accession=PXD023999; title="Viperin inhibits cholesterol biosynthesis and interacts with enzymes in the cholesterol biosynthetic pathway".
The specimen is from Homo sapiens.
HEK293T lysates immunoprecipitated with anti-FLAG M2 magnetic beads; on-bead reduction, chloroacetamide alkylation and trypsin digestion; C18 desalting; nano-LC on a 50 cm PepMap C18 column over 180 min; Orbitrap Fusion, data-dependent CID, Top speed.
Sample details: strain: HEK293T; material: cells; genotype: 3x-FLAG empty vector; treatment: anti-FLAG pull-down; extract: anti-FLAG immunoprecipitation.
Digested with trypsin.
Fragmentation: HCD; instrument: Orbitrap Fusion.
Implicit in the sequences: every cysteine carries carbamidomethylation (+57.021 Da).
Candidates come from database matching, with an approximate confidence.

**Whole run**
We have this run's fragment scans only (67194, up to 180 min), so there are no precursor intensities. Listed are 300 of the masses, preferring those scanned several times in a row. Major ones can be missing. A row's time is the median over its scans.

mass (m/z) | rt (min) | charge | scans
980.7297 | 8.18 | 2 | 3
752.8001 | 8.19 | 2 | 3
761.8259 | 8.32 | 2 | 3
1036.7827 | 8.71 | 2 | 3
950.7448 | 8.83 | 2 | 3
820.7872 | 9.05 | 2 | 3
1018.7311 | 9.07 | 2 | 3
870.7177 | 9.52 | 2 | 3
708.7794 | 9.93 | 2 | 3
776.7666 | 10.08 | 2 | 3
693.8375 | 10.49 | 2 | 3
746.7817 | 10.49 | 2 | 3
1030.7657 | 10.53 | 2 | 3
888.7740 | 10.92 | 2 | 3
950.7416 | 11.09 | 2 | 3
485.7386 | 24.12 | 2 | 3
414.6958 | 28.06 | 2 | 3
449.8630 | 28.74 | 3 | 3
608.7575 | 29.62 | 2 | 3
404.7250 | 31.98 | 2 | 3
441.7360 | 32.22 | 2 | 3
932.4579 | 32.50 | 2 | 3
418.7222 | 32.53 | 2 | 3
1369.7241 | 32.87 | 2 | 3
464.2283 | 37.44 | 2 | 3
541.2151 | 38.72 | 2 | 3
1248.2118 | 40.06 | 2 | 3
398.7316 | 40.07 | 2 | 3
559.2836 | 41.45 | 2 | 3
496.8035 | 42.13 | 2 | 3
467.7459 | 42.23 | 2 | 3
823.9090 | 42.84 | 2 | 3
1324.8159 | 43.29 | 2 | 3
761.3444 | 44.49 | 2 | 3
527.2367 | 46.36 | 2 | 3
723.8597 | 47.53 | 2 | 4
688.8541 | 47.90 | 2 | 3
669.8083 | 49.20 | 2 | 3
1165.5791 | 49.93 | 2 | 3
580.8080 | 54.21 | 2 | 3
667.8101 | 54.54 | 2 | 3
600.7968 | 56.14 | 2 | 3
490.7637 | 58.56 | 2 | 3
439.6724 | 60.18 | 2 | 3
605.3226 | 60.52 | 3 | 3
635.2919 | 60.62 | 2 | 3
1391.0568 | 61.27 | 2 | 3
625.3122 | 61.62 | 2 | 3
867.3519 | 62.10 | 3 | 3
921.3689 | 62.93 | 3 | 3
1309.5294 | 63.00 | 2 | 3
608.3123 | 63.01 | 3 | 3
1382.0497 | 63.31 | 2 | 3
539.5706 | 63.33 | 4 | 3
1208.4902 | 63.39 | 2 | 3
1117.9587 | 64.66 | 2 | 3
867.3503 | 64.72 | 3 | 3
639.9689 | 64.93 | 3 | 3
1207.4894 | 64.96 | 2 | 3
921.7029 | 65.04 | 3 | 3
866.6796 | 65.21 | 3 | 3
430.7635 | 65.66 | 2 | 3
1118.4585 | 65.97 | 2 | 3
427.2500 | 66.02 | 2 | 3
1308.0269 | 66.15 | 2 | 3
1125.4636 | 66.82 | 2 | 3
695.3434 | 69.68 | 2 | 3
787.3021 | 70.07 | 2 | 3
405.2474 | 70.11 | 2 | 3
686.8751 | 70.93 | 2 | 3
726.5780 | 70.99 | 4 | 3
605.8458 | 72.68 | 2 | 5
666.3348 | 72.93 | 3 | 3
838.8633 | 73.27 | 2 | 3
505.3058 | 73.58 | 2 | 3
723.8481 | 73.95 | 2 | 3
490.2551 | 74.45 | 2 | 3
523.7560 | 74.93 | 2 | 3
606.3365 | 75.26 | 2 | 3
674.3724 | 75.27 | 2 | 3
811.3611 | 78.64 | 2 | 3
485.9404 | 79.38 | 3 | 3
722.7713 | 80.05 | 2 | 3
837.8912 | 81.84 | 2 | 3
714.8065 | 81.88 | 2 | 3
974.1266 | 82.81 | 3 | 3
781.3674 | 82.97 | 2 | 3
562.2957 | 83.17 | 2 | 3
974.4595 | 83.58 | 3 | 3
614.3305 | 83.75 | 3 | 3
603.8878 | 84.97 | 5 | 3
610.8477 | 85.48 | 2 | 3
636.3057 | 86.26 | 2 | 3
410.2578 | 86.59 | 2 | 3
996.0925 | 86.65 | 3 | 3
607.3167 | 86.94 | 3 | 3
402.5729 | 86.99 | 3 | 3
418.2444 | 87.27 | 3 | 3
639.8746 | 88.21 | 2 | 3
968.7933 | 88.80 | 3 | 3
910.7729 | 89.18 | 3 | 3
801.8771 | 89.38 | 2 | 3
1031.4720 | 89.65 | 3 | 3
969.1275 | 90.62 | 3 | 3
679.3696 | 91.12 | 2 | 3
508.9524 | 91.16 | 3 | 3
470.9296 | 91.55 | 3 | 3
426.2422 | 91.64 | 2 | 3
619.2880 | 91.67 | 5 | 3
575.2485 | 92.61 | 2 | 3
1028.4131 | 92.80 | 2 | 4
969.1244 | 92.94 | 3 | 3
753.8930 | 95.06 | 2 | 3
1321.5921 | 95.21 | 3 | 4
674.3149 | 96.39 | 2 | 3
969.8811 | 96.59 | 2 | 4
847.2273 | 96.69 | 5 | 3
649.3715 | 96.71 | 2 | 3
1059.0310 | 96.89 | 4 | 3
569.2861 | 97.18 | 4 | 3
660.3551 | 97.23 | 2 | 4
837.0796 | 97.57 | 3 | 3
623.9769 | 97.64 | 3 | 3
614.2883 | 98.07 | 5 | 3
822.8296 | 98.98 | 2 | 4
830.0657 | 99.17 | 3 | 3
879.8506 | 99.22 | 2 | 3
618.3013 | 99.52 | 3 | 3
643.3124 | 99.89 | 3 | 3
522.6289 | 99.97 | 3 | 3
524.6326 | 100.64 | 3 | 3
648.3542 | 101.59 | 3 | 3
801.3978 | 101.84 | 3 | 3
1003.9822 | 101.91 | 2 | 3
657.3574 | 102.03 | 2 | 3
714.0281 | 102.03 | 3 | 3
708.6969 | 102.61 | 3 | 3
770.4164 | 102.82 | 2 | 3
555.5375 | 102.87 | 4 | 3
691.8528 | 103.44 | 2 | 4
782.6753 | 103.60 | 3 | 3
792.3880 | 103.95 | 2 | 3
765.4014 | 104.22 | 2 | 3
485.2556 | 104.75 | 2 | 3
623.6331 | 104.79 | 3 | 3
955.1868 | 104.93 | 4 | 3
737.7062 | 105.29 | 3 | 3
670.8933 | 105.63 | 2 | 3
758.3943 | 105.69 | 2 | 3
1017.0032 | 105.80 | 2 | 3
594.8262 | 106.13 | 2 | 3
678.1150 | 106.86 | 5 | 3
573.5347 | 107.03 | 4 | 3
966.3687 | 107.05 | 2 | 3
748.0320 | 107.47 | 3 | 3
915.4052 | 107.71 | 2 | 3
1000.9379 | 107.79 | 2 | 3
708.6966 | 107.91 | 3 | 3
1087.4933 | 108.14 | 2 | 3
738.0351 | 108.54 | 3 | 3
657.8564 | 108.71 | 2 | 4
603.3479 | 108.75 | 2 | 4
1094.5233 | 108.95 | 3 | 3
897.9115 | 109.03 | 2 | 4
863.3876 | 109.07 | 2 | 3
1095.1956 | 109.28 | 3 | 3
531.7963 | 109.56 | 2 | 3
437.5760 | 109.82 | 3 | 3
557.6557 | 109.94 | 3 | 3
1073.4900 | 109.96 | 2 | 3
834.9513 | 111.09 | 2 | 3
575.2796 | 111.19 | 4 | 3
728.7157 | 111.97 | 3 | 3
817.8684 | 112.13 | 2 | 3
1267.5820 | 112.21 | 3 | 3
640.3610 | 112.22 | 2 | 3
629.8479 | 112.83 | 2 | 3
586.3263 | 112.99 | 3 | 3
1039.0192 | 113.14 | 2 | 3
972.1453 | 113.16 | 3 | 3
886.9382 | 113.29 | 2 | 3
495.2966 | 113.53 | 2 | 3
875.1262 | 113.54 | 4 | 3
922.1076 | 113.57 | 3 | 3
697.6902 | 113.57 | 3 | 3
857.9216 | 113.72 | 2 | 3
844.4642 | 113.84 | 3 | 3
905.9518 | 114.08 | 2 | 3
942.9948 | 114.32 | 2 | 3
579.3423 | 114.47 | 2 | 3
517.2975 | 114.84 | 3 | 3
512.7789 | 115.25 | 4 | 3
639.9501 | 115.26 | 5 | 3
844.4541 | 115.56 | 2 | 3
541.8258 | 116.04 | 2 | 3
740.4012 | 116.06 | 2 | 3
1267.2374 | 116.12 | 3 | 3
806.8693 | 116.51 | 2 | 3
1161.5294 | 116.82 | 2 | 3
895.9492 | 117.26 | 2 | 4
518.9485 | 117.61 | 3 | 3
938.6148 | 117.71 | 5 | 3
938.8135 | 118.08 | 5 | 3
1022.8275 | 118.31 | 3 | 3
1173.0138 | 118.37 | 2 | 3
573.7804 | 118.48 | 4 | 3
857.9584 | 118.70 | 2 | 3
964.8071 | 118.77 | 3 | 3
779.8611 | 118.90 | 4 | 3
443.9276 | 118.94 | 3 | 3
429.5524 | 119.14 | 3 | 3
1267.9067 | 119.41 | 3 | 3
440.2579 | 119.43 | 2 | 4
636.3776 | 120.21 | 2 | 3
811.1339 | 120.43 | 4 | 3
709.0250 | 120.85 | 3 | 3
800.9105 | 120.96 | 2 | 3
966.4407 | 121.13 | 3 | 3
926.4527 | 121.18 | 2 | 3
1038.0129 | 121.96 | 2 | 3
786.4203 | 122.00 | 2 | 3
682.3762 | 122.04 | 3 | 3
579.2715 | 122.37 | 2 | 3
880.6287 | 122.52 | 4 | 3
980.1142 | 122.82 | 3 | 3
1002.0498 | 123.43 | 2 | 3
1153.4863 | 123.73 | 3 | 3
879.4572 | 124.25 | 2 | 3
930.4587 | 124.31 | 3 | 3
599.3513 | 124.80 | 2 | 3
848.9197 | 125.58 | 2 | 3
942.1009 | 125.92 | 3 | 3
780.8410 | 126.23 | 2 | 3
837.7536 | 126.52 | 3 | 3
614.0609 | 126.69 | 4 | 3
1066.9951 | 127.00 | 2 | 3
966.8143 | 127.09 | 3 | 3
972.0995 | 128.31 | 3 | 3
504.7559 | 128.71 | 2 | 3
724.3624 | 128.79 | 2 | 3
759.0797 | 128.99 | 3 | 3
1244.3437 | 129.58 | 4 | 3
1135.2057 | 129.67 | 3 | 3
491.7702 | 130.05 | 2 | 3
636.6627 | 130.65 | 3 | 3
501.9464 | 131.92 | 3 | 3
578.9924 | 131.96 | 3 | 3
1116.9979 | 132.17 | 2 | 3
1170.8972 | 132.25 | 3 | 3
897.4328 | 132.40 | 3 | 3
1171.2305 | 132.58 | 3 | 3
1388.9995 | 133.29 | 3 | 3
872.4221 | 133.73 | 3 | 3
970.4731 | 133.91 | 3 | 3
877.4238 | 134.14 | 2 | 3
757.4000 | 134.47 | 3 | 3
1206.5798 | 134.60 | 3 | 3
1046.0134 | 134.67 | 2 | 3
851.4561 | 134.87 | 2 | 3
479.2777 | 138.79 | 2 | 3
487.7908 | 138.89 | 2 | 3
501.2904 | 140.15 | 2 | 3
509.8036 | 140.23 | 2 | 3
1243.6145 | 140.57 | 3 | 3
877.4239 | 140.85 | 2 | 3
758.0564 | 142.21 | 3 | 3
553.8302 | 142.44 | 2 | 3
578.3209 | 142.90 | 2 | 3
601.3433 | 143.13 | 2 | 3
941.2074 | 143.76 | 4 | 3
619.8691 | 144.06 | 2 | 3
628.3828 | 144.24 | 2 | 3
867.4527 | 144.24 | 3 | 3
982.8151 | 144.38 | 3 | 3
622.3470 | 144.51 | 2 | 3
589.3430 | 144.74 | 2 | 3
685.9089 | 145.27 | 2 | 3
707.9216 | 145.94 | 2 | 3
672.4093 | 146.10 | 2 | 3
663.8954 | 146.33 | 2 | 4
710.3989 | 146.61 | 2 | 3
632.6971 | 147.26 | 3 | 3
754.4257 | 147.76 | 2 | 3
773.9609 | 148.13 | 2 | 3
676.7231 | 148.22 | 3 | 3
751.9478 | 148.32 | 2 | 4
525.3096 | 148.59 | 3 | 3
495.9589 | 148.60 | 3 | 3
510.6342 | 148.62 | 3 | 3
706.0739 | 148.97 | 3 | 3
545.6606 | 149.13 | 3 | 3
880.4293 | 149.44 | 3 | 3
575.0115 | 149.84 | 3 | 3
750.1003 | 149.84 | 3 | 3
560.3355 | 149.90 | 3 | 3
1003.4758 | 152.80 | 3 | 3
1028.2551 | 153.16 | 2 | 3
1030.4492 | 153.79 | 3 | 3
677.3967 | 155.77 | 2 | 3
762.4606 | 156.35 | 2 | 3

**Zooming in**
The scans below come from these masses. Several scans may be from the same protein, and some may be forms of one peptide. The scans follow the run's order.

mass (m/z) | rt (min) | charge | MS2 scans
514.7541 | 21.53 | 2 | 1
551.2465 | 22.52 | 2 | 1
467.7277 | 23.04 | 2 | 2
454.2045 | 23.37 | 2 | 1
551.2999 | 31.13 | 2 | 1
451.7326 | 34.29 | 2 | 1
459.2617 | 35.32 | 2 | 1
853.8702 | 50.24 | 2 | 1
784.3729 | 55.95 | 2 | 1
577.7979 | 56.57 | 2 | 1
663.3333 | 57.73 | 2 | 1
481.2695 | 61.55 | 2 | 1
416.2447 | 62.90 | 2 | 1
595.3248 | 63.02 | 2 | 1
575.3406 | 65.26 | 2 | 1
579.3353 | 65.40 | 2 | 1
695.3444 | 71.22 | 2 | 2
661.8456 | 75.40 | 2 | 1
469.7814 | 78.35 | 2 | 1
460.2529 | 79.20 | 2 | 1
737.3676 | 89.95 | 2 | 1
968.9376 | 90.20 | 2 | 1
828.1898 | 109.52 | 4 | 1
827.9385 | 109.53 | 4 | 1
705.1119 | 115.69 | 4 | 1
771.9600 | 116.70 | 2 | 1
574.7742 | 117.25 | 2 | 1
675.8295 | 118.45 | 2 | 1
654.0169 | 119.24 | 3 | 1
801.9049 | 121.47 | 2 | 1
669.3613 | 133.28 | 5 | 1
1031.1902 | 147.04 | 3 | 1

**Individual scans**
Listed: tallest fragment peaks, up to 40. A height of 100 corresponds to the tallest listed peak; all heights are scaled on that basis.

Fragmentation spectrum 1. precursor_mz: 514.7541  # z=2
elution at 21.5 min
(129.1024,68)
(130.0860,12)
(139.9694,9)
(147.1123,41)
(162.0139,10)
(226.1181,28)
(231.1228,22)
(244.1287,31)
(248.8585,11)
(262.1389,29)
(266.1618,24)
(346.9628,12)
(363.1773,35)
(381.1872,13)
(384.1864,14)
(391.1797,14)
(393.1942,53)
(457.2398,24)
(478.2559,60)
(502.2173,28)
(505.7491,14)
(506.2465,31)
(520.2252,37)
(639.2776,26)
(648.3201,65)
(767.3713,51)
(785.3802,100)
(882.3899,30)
Call: DKHKEEDK - 0.99
Assigned peaks:
- 129.1024: y1-H2O
- 130.0860: y1-NH3
- 147.1123: y1
- 226.1181: b2-H2O
- 244.1287: b2
- 262.1389: y2
- 266.1618: internal KH
- 363.1773: b3-H2O
- 381.1872: b3
- 384.1864: b6^2+
- 391.1797: y3
- 393.1942: y6^2+
- 457.2398: y7^2+
- 502.2173: y4-H2O
- 505.7491: parent-H2O^2+
- 506.2465: parent-NH3^2+
- 520.2252: y4
- 648.3201: y5
- 767.3713: b6
- 785.3802: y6
- 882.3899: b7

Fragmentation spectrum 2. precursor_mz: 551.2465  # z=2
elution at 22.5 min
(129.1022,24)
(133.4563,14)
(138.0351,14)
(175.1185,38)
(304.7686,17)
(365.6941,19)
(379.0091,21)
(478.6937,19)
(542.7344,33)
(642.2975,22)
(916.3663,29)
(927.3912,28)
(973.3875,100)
Call: KGNCSQHDR - 0.99
Assigned peaks:
- 175.1185: y1
- 542.7344: parent-NH3^2+
- 642.2975: y5
- 916.3663: y7
- 973.3875: y8

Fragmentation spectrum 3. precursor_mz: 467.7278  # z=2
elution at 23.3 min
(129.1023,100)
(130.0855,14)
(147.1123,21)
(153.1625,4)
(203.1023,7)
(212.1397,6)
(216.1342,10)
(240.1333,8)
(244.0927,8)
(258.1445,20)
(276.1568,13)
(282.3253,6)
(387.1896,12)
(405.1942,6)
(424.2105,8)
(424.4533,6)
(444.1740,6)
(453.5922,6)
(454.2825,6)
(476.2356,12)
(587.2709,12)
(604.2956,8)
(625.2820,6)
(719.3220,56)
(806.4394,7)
Call: SKDQAEEK - 0.99
Assigned peaks:
- 129.1023: y1-H2O
- 130.0855: y1-NH3
- 147.1123: y1
- 216.1342: b2
- 244.0927: internal DQ
- 258.1445: y2-H2O
- 276.1568: y2
- 387.1896: y3-H2O
- 405.1942: y3
- 424.2105: y7^2+
- 444.1740: internal DQAE
- 476.2356: y4
- 587.2709: y5-NH3
- 604.2956: y5
- 719.3220: y6

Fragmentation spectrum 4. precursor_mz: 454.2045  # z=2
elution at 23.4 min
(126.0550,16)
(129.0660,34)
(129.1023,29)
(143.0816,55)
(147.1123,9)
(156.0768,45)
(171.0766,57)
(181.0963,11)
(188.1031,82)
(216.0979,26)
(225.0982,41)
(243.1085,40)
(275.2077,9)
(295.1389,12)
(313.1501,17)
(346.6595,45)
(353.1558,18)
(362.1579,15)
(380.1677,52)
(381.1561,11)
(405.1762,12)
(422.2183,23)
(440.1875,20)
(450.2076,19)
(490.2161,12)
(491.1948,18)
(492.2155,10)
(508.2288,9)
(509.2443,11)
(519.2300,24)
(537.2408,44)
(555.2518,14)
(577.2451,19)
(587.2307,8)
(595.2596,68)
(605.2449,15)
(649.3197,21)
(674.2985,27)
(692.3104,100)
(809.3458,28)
Call: NTPSQHSH - 0.99
Assigned peaks:
- 156.0768: y1
- 188.1031: a2
- 216.0979: b2
- 225.0982: y2-H2O
- 243.1085: y2
- 295.1389: b3-H2O
- 313.1501: b3
- 346.6595: y6^2+
- 353.1558: internal SQH
- 362.1579: y3-H2O
- 380.1677: y3
- 440.1875: internal SQHS
- 450.2076: internal PSQH
- 490.2161: y4-H2O
- 491.1948: y4-NH3
- 508.2288: y4
- 537.2408: internal PSQHS
- 577.2451: y5-H2O
- 595.2596: y5
- 674.2985: y6-H2O
- 692.3104: y6

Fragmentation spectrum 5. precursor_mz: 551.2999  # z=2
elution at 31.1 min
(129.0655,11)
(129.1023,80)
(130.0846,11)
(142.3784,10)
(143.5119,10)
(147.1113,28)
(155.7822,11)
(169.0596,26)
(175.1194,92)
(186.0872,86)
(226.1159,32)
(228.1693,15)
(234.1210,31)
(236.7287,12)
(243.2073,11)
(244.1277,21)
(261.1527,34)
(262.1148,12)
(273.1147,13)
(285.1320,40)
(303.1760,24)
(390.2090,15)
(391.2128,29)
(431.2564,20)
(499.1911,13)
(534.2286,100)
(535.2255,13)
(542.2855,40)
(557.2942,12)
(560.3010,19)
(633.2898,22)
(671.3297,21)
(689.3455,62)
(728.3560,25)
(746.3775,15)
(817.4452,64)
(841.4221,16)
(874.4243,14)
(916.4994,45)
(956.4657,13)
Call: GQVKEEGINK - 0.99
Assigned peaks:
- 129.1023: y1-H2O
- 130.0846: y1-NH3
- 147.1113: y1
- 169.0596: b2-NH3
- 186.0872: b2
- 228.1693: internal VK
- 244.1277: y2-NH3
- 261.1527: y2
- 431.2564: y4
- 542.2855: b5
- 560.3010: y5
- 671.3297: b6
- 689.3455: y6
- 728.3560: b7
- 817.4452: y7
- 841.4221: b8
- 916.4994: y8

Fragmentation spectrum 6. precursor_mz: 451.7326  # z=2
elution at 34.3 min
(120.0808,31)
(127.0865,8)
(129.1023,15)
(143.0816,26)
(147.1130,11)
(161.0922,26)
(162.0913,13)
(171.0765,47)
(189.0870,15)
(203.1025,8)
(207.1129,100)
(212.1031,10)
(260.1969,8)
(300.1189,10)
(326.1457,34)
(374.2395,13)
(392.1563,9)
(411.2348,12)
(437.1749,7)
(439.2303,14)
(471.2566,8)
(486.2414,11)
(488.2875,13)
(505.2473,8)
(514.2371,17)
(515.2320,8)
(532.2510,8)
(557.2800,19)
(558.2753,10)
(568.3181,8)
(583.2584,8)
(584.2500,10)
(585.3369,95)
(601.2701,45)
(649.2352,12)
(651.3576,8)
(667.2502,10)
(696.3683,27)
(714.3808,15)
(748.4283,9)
Call: STEPNNLK - 0.99
Assigned peaks:
- 129.1023: y1-H2O
- 147.1130: y1
- 161.0922: a2
- 171.0765: b2-H2O
- 189.0870: b2
- 260.1969: y2
- 300.1189: b3-H2O
- 326.1457: internal PNN
- 374.2395: y3
- 439.2303: internal PNNL
- 471.2566: y4-NH3
- 488.2875: y4
- 585.3369: y5
- 696.3683: y6-H2O
- 714.3808: y6

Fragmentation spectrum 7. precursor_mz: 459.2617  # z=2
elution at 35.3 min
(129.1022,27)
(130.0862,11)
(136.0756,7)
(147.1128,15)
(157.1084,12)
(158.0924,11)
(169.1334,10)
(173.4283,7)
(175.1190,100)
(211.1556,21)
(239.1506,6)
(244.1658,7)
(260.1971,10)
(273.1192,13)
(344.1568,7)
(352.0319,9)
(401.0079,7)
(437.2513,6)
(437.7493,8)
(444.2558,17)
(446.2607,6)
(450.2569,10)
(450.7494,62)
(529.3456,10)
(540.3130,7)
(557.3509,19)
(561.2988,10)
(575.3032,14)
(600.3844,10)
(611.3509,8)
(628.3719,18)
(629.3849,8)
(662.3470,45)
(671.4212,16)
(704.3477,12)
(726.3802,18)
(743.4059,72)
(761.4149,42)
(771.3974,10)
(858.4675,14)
Call: RVTSIADR - 0.99
Assigned peaks:
- 157.1084: y1-H2O
- 158.0924: y1-NH3
- 175.1190: y1
- 239.1506: b2-NH3
- 273.1192: y2-NH3
- 344.1568: y3-NH3
- 444.2558: b4
- 450.2569: parent-H2O^2+
- 450.7494: parent-NH3^2+
- 540.3130: b5-NH3
- 561.2988: y5
- 600.3844: a6
- 611.3509: b6-NH3
- 628.3719: b6
- 662.3470: y6
- 726.3802: b7-NH3
- 743.4059: b7
- 761.4149: y7

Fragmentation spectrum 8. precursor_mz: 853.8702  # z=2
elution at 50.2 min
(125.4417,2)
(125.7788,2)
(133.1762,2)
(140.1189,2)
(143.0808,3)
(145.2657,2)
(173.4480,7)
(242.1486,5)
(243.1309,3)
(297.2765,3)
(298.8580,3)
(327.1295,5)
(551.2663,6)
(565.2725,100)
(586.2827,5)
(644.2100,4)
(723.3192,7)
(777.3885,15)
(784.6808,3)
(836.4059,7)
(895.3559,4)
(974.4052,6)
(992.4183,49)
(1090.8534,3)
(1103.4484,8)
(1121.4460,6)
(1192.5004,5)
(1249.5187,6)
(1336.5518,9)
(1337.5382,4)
Call: AGLESGAEPGDGDSDTTK - 0.99
Assigned peaks:
- 242.1486: b3
- 327.1295: internal PGDG
- 551.2663: y5
- 586.2827: b7
- 723.3192: y7
- 895.3559: y9
- 974.4052: y10-H2O
- 992.4183: y10
- 1103.4484: y11-H2O
- 1121.4460: y11
- 1192.5004: y12
- 1249.5187: y13
- 1336.5518: y14

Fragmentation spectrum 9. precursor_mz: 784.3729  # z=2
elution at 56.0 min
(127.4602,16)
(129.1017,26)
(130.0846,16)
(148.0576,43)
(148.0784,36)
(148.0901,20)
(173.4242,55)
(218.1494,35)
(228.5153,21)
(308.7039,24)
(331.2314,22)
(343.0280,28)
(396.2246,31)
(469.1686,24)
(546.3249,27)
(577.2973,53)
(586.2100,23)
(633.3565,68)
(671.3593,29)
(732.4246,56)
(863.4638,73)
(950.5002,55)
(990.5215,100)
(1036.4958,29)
Call: TSSNNNSMVSNTLAK - 0.99
Assigned peaks:
- 129.1017: y1-H2O
- 130.0846: y1-NH3
- 218.1494: y2
- 331.2314: y3
- 546.3249: y5
- 633.3565: y6
- 732.4246: y7
- 863.4638: y8
- 950.5002: y9

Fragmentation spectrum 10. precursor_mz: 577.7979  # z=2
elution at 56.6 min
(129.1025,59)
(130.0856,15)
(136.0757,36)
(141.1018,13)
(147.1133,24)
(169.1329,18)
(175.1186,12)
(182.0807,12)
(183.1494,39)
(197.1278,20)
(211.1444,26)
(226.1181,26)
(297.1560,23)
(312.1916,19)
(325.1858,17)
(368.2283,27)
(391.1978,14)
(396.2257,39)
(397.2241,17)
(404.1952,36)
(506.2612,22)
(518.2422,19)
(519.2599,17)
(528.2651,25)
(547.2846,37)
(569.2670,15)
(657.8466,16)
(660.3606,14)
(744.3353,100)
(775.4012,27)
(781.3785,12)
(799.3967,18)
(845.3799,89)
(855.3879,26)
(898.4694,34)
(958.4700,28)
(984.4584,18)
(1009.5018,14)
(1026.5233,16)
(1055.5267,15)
Call: VPITPENPCK - 0.99
Assigned peaks:
- 129.1025: y1-H2O
- 130.0856: y1-NH3
- 147.1133: y1
- 169.1329: a2
- 197.1278: b2
- 312.1916: internal PIT
- 404.1952: y3
- 518.2422: y4
- 519.2599: y9-H2O^2+
- 528.2651: y9^2+
- 744.3353: y6
- 845.3799: y7
- 958.4700: y8
- 1055.5267: y9

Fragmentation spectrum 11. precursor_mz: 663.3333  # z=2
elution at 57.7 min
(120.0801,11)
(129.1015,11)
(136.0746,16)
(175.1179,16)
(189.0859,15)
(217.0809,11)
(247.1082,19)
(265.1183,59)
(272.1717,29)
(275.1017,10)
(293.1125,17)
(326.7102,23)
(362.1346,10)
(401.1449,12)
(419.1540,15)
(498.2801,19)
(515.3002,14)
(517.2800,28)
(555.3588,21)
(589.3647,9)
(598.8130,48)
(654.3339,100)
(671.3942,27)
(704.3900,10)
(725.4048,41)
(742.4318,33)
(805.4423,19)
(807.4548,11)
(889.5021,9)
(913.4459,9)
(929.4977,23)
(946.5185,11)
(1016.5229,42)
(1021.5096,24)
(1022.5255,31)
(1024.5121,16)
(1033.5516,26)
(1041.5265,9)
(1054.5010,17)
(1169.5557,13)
Call: EYSGFAGVSRPR - 0.99
Assigned peaks:
- 120.0801: imm F
- 136.0746: imm Y
- 175.1179: y1
- 265.1183: a2
- 272.1717: y2
- 275.1017: b2-H2O
- 293.1125: b2
- 362.1346: b3-H2O
- 419.1540: b4-H2O
- 498.2801: y4-NH3
- 515.3002: y4
- 517.2800: y10^2+
- 598.8130: y11^2+
- 654.3339: parent-H2O^2+
- 671.3942: y6
- 725.4048: y7-NH3
- 742.4318: y7
- 889.5021: y8
- 929.4977: y9-NH3
- 946.5185: y9
- 1016.5229: y10-NH3
- 1033.5516: y10
- 1054.5010: b10

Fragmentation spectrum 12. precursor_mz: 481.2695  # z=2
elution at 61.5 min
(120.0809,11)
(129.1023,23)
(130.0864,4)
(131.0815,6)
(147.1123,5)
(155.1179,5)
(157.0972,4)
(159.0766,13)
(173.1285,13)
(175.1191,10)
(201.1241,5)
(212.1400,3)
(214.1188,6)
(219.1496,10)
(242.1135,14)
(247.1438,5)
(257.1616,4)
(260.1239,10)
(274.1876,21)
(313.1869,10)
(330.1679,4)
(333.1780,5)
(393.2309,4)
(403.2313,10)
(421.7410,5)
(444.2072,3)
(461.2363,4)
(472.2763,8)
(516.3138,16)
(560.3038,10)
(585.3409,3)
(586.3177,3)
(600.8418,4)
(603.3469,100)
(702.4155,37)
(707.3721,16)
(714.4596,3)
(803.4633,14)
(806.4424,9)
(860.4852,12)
Call: TGTVSLEVR - 0.99
Assigned peaks:
- 131.0815: a2
- 159.0766: b2
- 173.1285: internal TV-CO
- 175.1191: y1
- 201.1241: internal TV
- 242.1135: b3-H2O
- 257.1616: y2-NH3
- 260.1239: b3
- 274.1876: y2
- 330.1679: internal SLE
- 393.2309: y7-H2O^2+
- 403.2313: y3
- 421.7410: y8-H2O^2+
- 516.3138: y4
- 585.3409: y5-H2O
- 586.3177: y5-NH3
- 603.3469: y5
- 702.4155: y6
- 803.4633: y7
- 860.4852: y8

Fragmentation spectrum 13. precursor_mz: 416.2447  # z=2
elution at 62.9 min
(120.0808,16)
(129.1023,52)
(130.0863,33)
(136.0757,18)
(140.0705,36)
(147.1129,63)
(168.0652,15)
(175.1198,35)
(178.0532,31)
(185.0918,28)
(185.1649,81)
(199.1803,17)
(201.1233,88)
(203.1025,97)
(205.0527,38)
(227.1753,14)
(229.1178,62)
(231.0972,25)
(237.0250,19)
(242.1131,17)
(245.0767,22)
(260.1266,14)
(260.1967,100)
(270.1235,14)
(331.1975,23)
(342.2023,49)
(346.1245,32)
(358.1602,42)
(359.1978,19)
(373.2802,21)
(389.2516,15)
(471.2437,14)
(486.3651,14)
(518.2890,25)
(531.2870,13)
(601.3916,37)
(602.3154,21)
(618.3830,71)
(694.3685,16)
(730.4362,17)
Call: TEDIIIK - 0.95
Assigned peaks:
- 129.1023: y1-H2O
- 130.0863: y1-NH3
- 147.1129: y1
- 203.1025: a2
- 231.0972: b2
- 260.1967: y2
- 342.2023: internal DII
- 346.1245: b3
- 358.1602: internal EDI
- 373.2802: y3
- 471.2437: internal EDII
- 486.3651: y4
- 601.3916: y5
- 730.4362: y6

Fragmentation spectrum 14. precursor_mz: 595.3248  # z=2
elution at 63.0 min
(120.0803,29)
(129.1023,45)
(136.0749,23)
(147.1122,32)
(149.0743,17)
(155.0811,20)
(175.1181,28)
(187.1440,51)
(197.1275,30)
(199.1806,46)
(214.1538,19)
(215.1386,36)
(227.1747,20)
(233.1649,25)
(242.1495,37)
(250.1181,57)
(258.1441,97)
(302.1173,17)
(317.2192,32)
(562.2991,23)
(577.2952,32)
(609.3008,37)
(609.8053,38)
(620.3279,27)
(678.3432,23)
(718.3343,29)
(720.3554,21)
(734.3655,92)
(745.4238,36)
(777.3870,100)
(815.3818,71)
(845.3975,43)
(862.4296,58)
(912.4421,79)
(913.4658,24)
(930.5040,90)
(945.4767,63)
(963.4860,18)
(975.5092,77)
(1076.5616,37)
Call: ITLQNTSDGIK - 0.99
Assigned peaks:
- 129.1023: y1-H2O
- 147.1122: y1
- 187.1440: a2
- 197.1275: b2-H2O
- 215.1386: b2
- 317.2192: y3
- 620.3279: y6
- 734.3655: y7
- 845.3975: y8-NH3
- 862.4296: y8
- 912.4421: b9-H2O
- 975.5092: y9
- 1076.5616: y10

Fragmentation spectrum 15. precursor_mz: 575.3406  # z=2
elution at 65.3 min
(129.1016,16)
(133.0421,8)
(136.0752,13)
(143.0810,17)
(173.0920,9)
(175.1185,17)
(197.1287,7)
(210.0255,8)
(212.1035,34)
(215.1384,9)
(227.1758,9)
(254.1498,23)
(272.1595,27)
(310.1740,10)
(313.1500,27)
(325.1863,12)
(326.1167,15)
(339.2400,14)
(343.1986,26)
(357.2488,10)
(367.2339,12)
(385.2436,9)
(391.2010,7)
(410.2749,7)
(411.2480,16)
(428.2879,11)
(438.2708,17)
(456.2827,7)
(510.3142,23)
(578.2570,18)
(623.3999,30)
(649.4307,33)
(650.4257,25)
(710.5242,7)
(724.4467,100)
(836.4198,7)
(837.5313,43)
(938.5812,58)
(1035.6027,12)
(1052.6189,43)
Call: PNTLTLVHVR - 0.99
Assigned peaks:
- 175.1185: y1
- 197.1287: internal TL-H2O
- 212.1035: b2
- 215.1384: internal TL
- 313.1500: b3
- 411.2480: y3
- 510.3142: y4
- 623.3999: y5
- 724.4467: y6
- 837.5313: y7
- 938.5812: y8
- 1035.6027: y9-NH3
- 1052.6189: y9

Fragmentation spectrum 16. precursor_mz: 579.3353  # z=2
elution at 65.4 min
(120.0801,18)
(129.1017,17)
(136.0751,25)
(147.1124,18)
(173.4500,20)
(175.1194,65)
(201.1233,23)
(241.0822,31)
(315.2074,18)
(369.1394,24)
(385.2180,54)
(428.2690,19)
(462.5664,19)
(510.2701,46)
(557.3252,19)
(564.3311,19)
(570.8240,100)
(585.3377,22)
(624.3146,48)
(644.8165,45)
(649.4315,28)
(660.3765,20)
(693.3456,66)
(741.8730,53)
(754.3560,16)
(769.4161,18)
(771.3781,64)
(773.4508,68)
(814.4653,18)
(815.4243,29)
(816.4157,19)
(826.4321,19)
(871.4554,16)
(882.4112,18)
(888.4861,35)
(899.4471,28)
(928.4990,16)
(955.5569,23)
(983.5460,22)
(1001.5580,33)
Call: RIDISPSTLR - 0.99
Assigned peaks:
- 175.1194: y1
- 385.2180: b3
- 570.8240: parent-NH3^2+
- 585.3377: b5
- 660.3765: y6
- 769.4161: b7
- 773.4508: y7
- 871.4554: y8-NH3
- 888.4861: y8
- 955.5569: a9
- 983.5460: b9
- 1001.5580: y9

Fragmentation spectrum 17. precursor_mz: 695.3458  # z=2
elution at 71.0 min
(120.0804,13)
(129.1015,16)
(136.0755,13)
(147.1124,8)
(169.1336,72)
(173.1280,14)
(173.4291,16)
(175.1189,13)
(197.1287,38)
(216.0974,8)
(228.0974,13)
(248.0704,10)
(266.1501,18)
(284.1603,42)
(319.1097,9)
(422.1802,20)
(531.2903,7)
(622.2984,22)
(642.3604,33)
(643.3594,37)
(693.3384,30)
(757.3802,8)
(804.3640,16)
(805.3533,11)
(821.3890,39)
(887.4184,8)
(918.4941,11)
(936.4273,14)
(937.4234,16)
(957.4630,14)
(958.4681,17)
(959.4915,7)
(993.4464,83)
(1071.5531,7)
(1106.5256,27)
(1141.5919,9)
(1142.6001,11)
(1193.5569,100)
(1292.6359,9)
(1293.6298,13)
Call: PVSLGDQASISCR - 0.99
Assigned peaks:
- 169.1336: a2
- 175.1189: y1
- 197.1287: b2
- 248.0704: internal SC
- 266.1501: b3-H2O
- 284.1603: b3
- 422.1802: y3
- 622.2984: y5
- 693.3384: y6
- 804.3640: y7-NH3
- 821.3890: y7
- 936.4273: y8
- 937.4234: y8 iso1
- 993.4464: y9
- 1106.5256: y10
- 1193.5569: y11
- 1292.6359: y12
- 1293.6298: y12 iso1

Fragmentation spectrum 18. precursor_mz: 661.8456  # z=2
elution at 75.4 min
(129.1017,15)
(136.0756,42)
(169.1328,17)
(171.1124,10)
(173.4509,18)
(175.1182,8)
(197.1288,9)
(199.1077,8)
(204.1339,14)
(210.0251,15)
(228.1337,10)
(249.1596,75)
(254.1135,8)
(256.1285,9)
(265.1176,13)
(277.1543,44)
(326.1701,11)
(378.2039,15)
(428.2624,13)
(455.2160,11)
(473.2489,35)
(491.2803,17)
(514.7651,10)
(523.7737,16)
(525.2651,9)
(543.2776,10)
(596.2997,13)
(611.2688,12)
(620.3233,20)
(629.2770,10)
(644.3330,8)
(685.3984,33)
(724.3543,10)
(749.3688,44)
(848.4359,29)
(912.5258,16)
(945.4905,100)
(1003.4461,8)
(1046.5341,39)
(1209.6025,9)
Call: IYTPVEESSIGK - 0.99
Assigned peaks:
- 129.1017: y1-H2O
- 136.0756: imm Y
- 169.1328: internal PV-CO
- 171.1124: internal IG
- 197.1288: internal PV
- 199.1077: internal TP
- 204.1339: y2
- 249.1596: a2
- 265.1176: internal YT
- 277.1543: b2
- 326.1701: internal PVE
- 378.2039: b3
- 455.2160: internal PVEE
- 473.2489: y9^2+
- 491.2803: y5
- 514.7651: y10-H2O^2+
- 523.7737: y10^2+
- 596.2997: y11-H2O^2+
- 620.3233: y6
- 629.2770: internal PVEESS
- 749.3688: y7
- 848.4359: y8
- 945.4905: y9
- 1046.5341: y10
- 1209.6025: y11

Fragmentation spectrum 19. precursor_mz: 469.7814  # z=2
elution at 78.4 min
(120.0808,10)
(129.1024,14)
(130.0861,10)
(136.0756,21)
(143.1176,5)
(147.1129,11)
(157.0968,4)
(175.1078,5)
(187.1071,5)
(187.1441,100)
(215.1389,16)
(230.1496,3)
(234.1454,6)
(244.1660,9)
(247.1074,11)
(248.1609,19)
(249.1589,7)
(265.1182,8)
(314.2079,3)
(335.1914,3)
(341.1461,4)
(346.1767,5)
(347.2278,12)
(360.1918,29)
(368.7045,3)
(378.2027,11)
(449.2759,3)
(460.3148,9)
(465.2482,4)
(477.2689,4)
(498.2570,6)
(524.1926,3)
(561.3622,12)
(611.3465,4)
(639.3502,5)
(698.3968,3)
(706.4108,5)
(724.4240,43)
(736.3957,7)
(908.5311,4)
Call: TLYTLVTK - 0.99
Assigned peaks:
- 129.1024: y1-H2O
- 130.0861: y1-NH3
- 136.0756: imm Y
- 147.1129: y1
- 187.1441: a2
- 215.1389: b2
- 230.1496: y2-H2O
- 247.1074: internal YT-H2O
- 248.1609: y2
- 265.1182: internal YT
- 314.2079: internal TLV
- 347.2278: y3
- 360.1918: b3-H2O
- 378.2027: b3
- 460.3148: y4
- 477.2689: internal YTLV
- 561.3622: y5
- 706.4108: y6-H2O
- 724.4240: y6

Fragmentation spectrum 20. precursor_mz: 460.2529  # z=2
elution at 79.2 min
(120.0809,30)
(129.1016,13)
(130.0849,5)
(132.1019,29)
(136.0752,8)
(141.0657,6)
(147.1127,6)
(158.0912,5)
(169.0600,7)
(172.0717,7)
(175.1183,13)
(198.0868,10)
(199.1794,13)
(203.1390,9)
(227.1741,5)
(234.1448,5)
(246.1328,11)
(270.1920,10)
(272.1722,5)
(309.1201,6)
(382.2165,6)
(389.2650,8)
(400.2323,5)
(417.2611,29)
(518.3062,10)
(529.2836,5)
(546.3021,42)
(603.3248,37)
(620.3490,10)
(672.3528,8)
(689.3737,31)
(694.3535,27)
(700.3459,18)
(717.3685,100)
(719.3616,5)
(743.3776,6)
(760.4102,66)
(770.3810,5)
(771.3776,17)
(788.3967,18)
Call: no confident match

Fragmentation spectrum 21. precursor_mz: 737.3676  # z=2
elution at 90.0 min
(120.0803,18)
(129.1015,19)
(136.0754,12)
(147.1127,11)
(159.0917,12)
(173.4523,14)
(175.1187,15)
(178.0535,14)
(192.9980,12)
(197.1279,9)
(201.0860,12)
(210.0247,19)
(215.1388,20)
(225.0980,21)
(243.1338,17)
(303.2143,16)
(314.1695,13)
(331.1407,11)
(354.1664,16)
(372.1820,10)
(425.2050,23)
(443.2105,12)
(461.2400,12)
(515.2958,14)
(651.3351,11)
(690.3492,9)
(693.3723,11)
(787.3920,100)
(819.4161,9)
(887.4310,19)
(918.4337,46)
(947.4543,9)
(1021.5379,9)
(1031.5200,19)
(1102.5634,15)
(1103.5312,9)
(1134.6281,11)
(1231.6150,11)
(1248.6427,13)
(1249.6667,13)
Call: ELEALMPSAAGQEK - 0.99
Assigned peaks:
- 129.1015: y1-H2O
- 147.1127: y1
- 201.0860: internal EA
- 215.1388: a2
- 243.1338: b2
- 314.1695: internal LEA
- 354.1664: b3-H2O
- 372.1820: b3
- 425.2050: b4-H2O
- 443.2105: b4
- 461.2400: y4
- 690.3492: y7
- 787.3920: y8
- 918.4337: y9
- 1031.5200: y10
- 1102.5634: y11
- 1231.6150: y12

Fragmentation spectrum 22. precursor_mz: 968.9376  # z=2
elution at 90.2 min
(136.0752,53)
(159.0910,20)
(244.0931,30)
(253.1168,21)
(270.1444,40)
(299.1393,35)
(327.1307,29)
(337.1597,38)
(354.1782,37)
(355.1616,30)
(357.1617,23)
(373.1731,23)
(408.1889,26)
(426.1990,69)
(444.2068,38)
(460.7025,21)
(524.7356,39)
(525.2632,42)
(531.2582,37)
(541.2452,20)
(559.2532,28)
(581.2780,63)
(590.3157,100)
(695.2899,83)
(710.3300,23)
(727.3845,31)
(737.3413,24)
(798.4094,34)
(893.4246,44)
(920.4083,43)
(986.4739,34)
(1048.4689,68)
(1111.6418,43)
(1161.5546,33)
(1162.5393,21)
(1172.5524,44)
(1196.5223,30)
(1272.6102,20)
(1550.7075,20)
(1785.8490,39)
Call: HAQPTCPGAQLCTVYYA - 0.90
Assigned peaks:
- 136.0752: imm Y
- 253.1168: y2
- 337.1597: b3
- 354.1782: internal PGAQ
- 460.7025: b9^2+
- 524.7356: b10^2+
- 581.2780: b11^2+
- 695.2899: b6
- 920.4083: b9
- 1048.4689: b10
- 1161.5546: b11

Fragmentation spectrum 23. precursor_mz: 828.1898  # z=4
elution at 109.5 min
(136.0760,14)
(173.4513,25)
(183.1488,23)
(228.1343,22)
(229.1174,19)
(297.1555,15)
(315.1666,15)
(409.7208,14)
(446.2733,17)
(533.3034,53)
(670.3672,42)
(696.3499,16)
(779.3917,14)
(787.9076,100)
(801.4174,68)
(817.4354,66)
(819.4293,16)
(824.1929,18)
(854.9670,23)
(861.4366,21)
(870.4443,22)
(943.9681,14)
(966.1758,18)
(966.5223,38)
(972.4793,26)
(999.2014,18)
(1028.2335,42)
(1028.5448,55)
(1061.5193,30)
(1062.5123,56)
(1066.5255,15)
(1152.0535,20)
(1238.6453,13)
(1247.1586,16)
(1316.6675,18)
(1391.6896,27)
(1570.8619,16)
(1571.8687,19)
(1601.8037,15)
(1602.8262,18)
Call: LNSVQSSERPLFLVHPIEGSTTVFHSLASR via the M+1 peak - 0.35
Assigned peaks:
- 228.1343: b2
- 297.1555: b3-H2O
- 315.1666: b3
- 446.2733: y4
- 533.3034: y5
- 670.3672: y6
- 696.3499: y13^2+
- 801.4174: y15^2+
- 817.4354: y7
- 861.4366: y16-NH3^2+
- 1391.6896: y13
- 1570.8619: b14
- 1571.8687: b14 iso1

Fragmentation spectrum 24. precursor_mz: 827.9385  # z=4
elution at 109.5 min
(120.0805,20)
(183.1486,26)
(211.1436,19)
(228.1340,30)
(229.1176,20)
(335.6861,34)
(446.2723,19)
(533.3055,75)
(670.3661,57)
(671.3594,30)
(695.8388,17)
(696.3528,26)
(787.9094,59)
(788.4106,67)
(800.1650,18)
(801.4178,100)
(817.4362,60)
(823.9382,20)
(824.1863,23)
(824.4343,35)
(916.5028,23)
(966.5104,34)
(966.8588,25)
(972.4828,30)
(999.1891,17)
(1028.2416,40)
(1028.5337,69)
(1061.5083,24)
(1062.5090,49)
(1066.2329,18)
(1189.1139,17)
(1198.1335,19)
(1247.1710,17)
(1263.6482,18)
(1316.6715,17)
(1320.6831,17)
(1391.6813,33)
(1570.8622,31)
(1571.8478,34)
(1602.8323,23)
Call: LNSVQSSERPLFLVHPIEGSTTVFHSLASR - 0.90
Assigned peaks:
- 120.0805: imm F
- 228.1340: b2
- 335.6861: y6^2+
- 446.2723: y4
- 533.3055: y5
- 670.3661: y6
- 696.3528: y13^2+
- 801.4178: y15^2+
- 817.4362: y7
- 916.5028: y8
- 1391.6813: y13
- 1570.8622: b14

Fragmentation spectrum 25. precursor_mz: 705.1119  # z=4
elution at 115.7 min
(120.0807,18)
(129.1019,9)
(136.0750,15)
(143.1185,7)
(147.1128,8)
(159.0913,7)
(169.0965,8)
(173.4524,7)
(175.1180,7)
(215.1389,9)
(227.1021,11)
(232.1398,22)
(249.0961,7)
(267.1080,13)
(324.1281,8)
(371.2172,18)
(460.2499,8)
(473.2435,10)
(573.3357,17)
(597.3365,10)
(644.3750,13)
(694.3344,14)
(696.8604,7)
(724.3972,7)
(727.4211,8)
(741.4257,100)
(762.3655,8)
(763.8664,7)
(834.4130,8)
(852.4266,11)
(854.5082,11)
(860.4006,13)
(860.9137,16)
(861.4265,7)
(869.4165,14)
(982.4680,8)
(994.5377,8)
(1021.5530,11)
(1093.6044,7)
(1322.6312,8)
Call: EHGLWAPNLHFHSPNPEIPALLDGR - 0.99
Assigned peaks:
- 120.0807: imm F
- 159.0913: imm W
- 169.0965: internal AP
- 175.1180: y1
- 227.1021: internal PE
- 232.1398: y2
- 249.0961: b2-H2O
- 267.1080: b2
- 324.1281: b3
- 371.2172: y7^2+
- 460.2499: y4
- 573.3357: y5
- 644.3750: y6
- 694.3344: b6
- 724.3972: y7-NH3
- 741.4257: y7
- 763.8664: b13^2+
- 854.5082: y8
- 860.4006: b15-H2O^2+
- 860.9137: b15-NH3^2+
- 869.4165: b15^2+
- 982.4680: b17^2+

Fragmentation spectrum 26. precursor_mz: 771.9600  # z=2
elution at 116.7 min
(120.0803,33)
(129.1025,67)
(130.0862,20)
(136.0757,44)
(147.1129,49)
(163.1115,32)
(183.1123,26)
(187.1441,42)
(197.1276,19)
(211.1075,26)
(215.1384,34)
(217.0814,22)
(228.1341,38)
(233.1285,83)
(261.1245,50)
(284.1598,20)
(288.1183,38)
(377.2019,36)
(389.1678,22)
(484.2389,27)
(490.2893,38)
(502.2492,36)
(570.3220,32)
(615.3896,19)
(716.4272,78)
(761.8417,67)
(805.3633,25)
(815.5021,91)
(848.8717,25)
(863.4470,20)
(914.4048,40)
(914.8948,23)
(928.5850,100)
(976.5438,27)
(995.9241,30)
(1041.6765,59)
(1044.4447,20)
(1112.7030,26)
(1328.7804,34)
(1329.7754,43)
Call: ITSEALLVTQQLVK - 0.99
Assigned peaks:
- 129.1025: y1-H2O
- 130.0862: y1-NH3
- 147.1129: y1
- 187.1441: a2
- 197.1276: b2-H2O
- 215.1384: b2
- 217.0814: internal SE
- 284.1598: b3-H2O
- 288.1183: internal SEA
- 389.1678: internal TSEA
- 484.2389: b5-H2O
- 502.2492: b5
- 615.3896: y5
- 716.4272: y6
- 815.5021: y7
- 928.5850: y8
- 1041.6765: y9
- 1112.7030: y10
- 1328.7804: y12
- 1329.7754: y12 iso1

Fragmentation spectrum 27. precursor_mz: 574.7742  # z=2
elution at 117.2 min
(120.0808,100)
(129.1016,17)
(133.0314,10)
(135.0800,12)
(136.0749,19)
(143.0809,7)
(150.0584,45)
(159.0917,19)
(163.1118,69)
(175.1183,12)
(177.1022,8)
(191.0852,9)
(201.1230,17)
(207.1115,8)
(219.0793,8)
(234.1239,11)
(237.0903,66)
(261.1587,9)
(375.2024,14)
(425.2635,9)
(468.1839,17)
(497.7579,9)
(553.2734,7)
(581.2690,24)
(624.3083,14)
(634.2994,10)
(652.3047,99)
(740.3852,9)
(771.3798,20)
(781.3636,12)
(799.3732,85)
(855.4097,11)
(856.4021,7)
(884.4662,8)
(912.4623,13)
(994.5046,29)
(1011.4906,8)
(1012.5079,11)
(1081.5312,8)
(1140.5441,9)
Call: HSQDLAFLSM - 0.99
Assigned peaks:
- 120.0808: imm F
- 150.0584: y1
- 201.1230: internal LS
- 219.0793: y2-H2O
- 237.0903: y2
- 261.1587: internal FL
- 468.1839: b4
- 553.2734: a5
- 581.2690: b5
- 624.3083: a6
- 634.2994: b6-H2O
- 652.3047: b6
- 771.3798: a7
- 781.3636: b7-H2O
- 799.3732: b7
- 884.4662: a8
- 912.4623: b8
- 1011.4906: y9

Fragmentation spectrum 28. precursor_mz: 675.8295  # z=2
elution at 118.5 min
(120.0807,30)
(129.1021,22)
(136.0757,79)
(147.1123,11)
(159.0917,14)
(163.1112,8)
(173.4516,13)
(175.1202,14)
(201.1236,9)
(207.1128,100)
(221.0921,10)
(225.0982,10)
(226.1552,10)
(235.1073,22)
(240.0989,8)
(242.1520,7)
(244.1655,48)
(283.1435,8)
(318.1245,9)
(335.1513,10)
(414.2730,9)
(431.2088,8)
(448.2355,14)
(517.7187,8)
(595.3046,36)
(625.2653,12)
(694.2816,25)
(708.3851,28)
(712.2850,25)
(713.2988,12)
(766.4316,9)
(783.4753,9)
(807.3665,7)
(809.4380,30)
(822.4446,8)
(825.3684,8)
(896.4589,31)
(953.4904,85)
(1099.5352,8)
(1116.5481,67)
Call: SFYGSTLFLCR - 0.99
Assigned peaks:
- 120.0807: imm F
- 136.0757: imm Y
- 175.1202: y1
- 207.1128: a2
- 221.0921: internal YG
- 235.1073: b2
- 318.1245: y2-NH3
- 335.1513: y2
- 431.2088: y3-NH3
- 448.2355: y3
- 595.3046: y4
- 625.2653: b6-H2O
- 708.3851: y5
- 809.4380: y6
- 896.4589: y7
- 953.4904: y8
- 1099.5352: y9-NH3
- 1116.5481: y9

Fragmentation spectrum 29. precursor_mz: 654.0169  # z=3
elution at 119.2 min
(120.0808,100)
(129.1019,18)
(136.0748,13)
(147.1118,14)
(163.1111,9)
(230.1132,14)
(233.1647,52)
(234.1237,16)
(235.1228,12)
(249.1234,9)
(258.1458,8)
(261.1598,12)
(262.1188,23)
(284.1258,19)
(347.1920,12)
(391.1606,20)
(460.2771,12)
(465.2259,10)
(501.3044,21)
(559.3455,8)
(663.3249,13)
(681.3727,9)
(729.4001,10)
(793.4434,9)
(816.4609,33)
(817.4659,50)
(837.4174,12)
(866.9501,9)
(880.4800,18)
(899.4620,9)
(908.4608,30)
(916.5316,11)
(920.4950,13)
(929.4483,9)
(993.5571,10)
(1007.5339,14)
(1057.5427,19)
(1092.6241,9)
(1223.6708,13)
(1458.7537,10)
Call: FLNQPHMVLSSFVLAEK - 0.99
Assigned peaks:
- 120.0808: imm F
- 129.1019: y1-H2O
- 147.1118: y1
- 233.1647: a2
- 258.1458: y2-H2O
- 261.1598: b2
- 347.1920: y3
- 460.2771: y4
- 465.2259: internal PHMV
- 559.3455: y5
- 729.4001: y13^2+
- 793.4434: y7
- 880.4800: y8
- 993.5571: y9
- 1092.6241: y10
- 1223.6708: y11

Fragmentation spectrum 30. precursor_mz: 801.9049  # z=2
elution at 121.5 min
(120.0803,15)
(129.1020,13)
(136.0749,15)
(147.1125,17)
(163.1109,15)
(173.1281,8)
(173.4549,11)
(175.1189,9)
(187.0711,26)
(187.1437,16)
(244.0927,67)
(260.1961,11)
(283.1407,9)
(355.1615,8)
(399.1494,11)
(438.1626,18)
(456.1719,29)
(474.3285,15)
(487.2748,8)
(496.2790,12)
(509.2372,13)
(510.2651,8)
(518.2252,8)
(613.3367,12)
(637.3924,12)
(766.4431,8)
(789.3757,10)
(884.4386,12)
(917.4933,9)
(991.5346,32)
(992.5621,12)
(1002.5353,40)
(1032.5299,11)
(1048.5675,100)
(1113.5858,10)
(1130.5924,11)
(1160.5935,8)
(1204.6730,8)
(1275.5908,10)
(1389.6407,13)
Call: [-17.0265]-QTGEGVGPQEYTLLK - 0.99
Assigned peaks:
- 129.1020: y1-H2O
- 136.0749: imm Y
- 147.1125: y1
- 187.0711: internal GE
- 244.0927: internal GEG
- 260.1961: y2
- 283.1407: internal GPQ
- 355.1615: internal PQE
- 399.1494: b4
- 438.1626: b5-H2O
- 456.1719: b5
- 474.3285: y4
- 487.2748: y8-H2O^2+
- 496.2790: y8^2+
- 518.2252: internal PQEY
- 637.3924: y5
- 766.4431: y6
- 991.5346: y8
- 1048.5675: y9
- 1130.5924: y10-NH3
- 1204.6730: y11

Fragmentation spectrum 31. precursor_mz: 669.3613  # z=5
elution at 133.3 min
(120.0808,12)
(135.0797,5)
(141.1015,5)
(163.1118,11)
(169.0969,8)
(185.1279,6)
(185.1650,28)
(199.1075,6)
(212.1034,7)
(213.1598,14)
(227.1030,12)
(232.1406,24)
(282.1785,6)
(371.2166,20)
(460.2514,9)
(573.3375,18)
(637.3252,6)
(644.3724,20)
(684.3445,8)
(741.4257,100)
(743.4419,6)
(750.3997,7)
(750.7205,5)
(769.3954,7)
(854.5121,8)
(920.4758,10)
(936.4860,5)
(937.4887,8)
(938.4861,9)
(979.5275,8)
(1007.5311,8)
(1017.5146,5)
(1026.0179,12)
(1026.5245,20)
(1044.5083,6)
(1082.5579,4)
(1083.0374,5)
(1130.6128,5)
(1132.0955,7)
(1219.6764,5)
Against scan 25, this peptide measures about 525.35 Da heavier. The peaks in common include that scan's y2, y4, y5, y6, y7, y7^2+ and y8. Moved by the same mass, divided by the ion's charge: that scan's b6 to 1219.6764 (b11 here), b15^2+ to 1132.0955 (b20^2+ here).
Call: VLLSLEHGLWAPNLHFHSPNPEIPALLDGR - 0.90
Assigned peaks:
- 120.0808: imm F
- 141.1015: internal AP-CO
- 169.0969: internal AP
- 185.1279: internal AL
- 185.1650: a2
- 199.1075: internal PE-CO
- 212.1034: internal PN
- 213.1598: b2
- 227.1030: internal PE
- 232.1406: y2
- 371.2166: y7^2+
- 460.2514: y4
- 573.3375: y5
- 644.3724: y6
- 741.4257: y7
- 854.5121: y8
- 1132.0955: b20^2+
- 1219.6764: b11

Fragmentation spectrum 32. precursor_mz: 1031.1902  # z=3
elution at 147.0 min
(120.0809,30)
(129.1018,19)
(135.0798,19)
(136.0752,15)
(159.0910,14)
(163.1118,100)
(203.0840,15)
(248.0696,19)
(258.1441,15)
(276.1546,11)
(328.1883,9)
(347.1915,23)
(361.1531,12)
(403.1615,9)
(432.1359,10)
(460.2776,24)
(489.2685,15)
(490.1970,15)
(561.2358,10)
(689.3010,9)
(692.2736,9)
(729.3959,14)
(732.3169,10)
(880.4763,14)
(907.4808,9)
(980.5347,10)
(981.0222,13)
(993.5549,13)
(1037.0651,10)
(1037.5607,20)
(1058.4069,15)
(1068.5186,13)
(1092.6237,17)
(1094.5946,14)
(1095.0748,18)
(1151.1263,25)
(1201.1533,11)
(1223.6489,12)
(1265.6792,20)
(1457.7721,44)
Compared with scan 29, this peptide measures about 1131.52 Da heavier. Shared peaks include scan 29's y3, y4, y8, y9, y10, y11 and y13^2+.
Call: MASCLEVLDLFLNQPHMVLSSFVLAEK - 0.99
Assigned peaks:
- 120.0809: imm F
- 129.1018: y1-H2O
- 203.0840: b2
- 248.0696: internal SC
- 258.1441: y2-H2O
- 276.1546: y2
- 328.1883: internal VLD
- 347.1915: y3
- 361.1531: internal SCL
- 403.1615: internal CLE
- 432.1359: b4-H2O
- 460.2776: y4
- 489.2685: internal LDLF
- 490.1970: internal SCLE
- 692.2736: b6
- 729.3959: y13^2+
- 880.4763: y8
- 980.5347: y17^2+
- 993.5549: y9
- 1037.0651: y18^2+
- 1037.5607: y18^2+ iso1
- 1092.6237: y10
- 1094.5946: y19^2+
- 1151.1263: y20^2+
- 1223.6489: y11
- 1457.7721: y13

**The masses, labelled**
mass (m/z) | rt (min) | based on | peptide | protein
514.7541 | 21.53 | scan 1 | DKHKEEDK | BCLAF1
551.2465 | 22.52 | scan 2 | KGNCSQHDR | PELO
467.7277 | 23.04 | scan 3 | SKDQAEEK | SRSF4
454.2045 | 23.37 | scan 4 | NTPSQHSH | BCLAF1
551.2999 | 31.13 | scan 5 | GQVKEEGINK | PARP1
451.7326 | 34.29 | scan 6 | STEPNNLK | RPL28
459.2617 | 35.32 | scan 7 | RVTSIADR | PRPS1 (or a close relative)
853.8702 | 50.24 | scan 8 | AGLESGAEPGDGDSDTTK | DKC1
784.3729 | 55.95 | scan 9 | TSSNNNSMVSNTLAK | NBN
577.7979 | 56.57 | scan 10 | VPITPENPCK | OBI1
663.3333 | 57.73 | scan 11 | EYSGFAGVSRPR | BCLAF1
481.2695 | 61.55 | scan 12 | TGTVSLEVR | FASN
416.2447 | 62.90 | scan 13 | TEDIIIK | LARS1 (or a close relative)
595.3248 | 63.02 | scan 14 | ITLQNTSDGIK | PTPN13
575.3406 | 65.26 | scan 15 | PNTLTLVHVR | NUP155
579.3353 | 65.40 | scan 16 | RIDISPSTLR | BCLAF1
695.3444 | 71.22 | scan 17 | PVSLGDQASISCR | -
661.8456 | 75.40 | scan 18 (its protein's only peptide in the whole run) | IYTPVEESSIGK | ANAPC10 (rests on one peptide)
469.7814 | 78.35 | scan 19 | TLYTLVTK | URB1
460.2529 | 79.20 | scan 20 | not assigned | -
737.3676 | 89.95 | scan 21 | ELEALMPSAAGQEK | DHX8
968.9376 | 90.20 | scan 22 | HAQPTCPGAQLCTVYYA | FASN
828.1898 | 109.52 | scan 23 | LNSVQSSERPLFLVHPIEGSTTVFHSLASR via the M+1 peak (only a guess) | FASN, if the peptide is right
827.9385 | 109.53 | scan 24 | LNSVQSSERPLFLVHPIEGSTTVFHSLASR | FASN
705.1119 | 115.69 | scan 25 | EHGLWAPNLHFHSPNPEIPALLDGR | FASN
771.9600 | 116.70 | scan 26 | ITSEALLVTQQLVK | CAND1
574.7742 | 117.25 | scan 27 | HSQDLAFLSM | FASN
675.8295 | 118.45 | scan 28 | SFYGSTLFLCR | FASN
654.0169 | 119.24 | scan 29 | FLNQPHMVLSSFVLAEK | FASN
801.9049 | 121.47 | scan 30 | [-17.0265]-QTGEGVGPQEYTLLK | LARS1
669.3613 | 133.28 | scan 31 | VLLSLEHGLWAPNLHFHSPNPEIPALLDGR | FASN
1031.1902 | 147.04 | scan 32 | MASCLEVLDLFLNQPHMVLSSFVLAEK | FASN

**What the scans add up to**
- Scans 1, 4, 11 and 16: 4 peptides of Bcl-2-associated transcription factor 1 (BCLAF1, Q9NYF8). These scans cover residues 256-263, 476-483, 654-663 and 785-796 of its 920 residues.
- Scans 12, 22, 24, 25, 27, 28, 29, 31 and 32: 9 peptides of Fatty acid synthase (FASN, P49327). These scans cover residues 344-373, 444-453, 928-936, 1394-1404, 1553-1569, 2088-2114 and 2234-2263 of its 2511 residues. Scan 23 may belong here too.
- Scans 13 and 30: 2 peptides of Leucine--tRNA ligase, cytoplasmic (LARS1, Q9P2J5). These scans cover residues 131-137 and 254-268 of its 1176 residues. 1 of the peptides could also come from a close relative.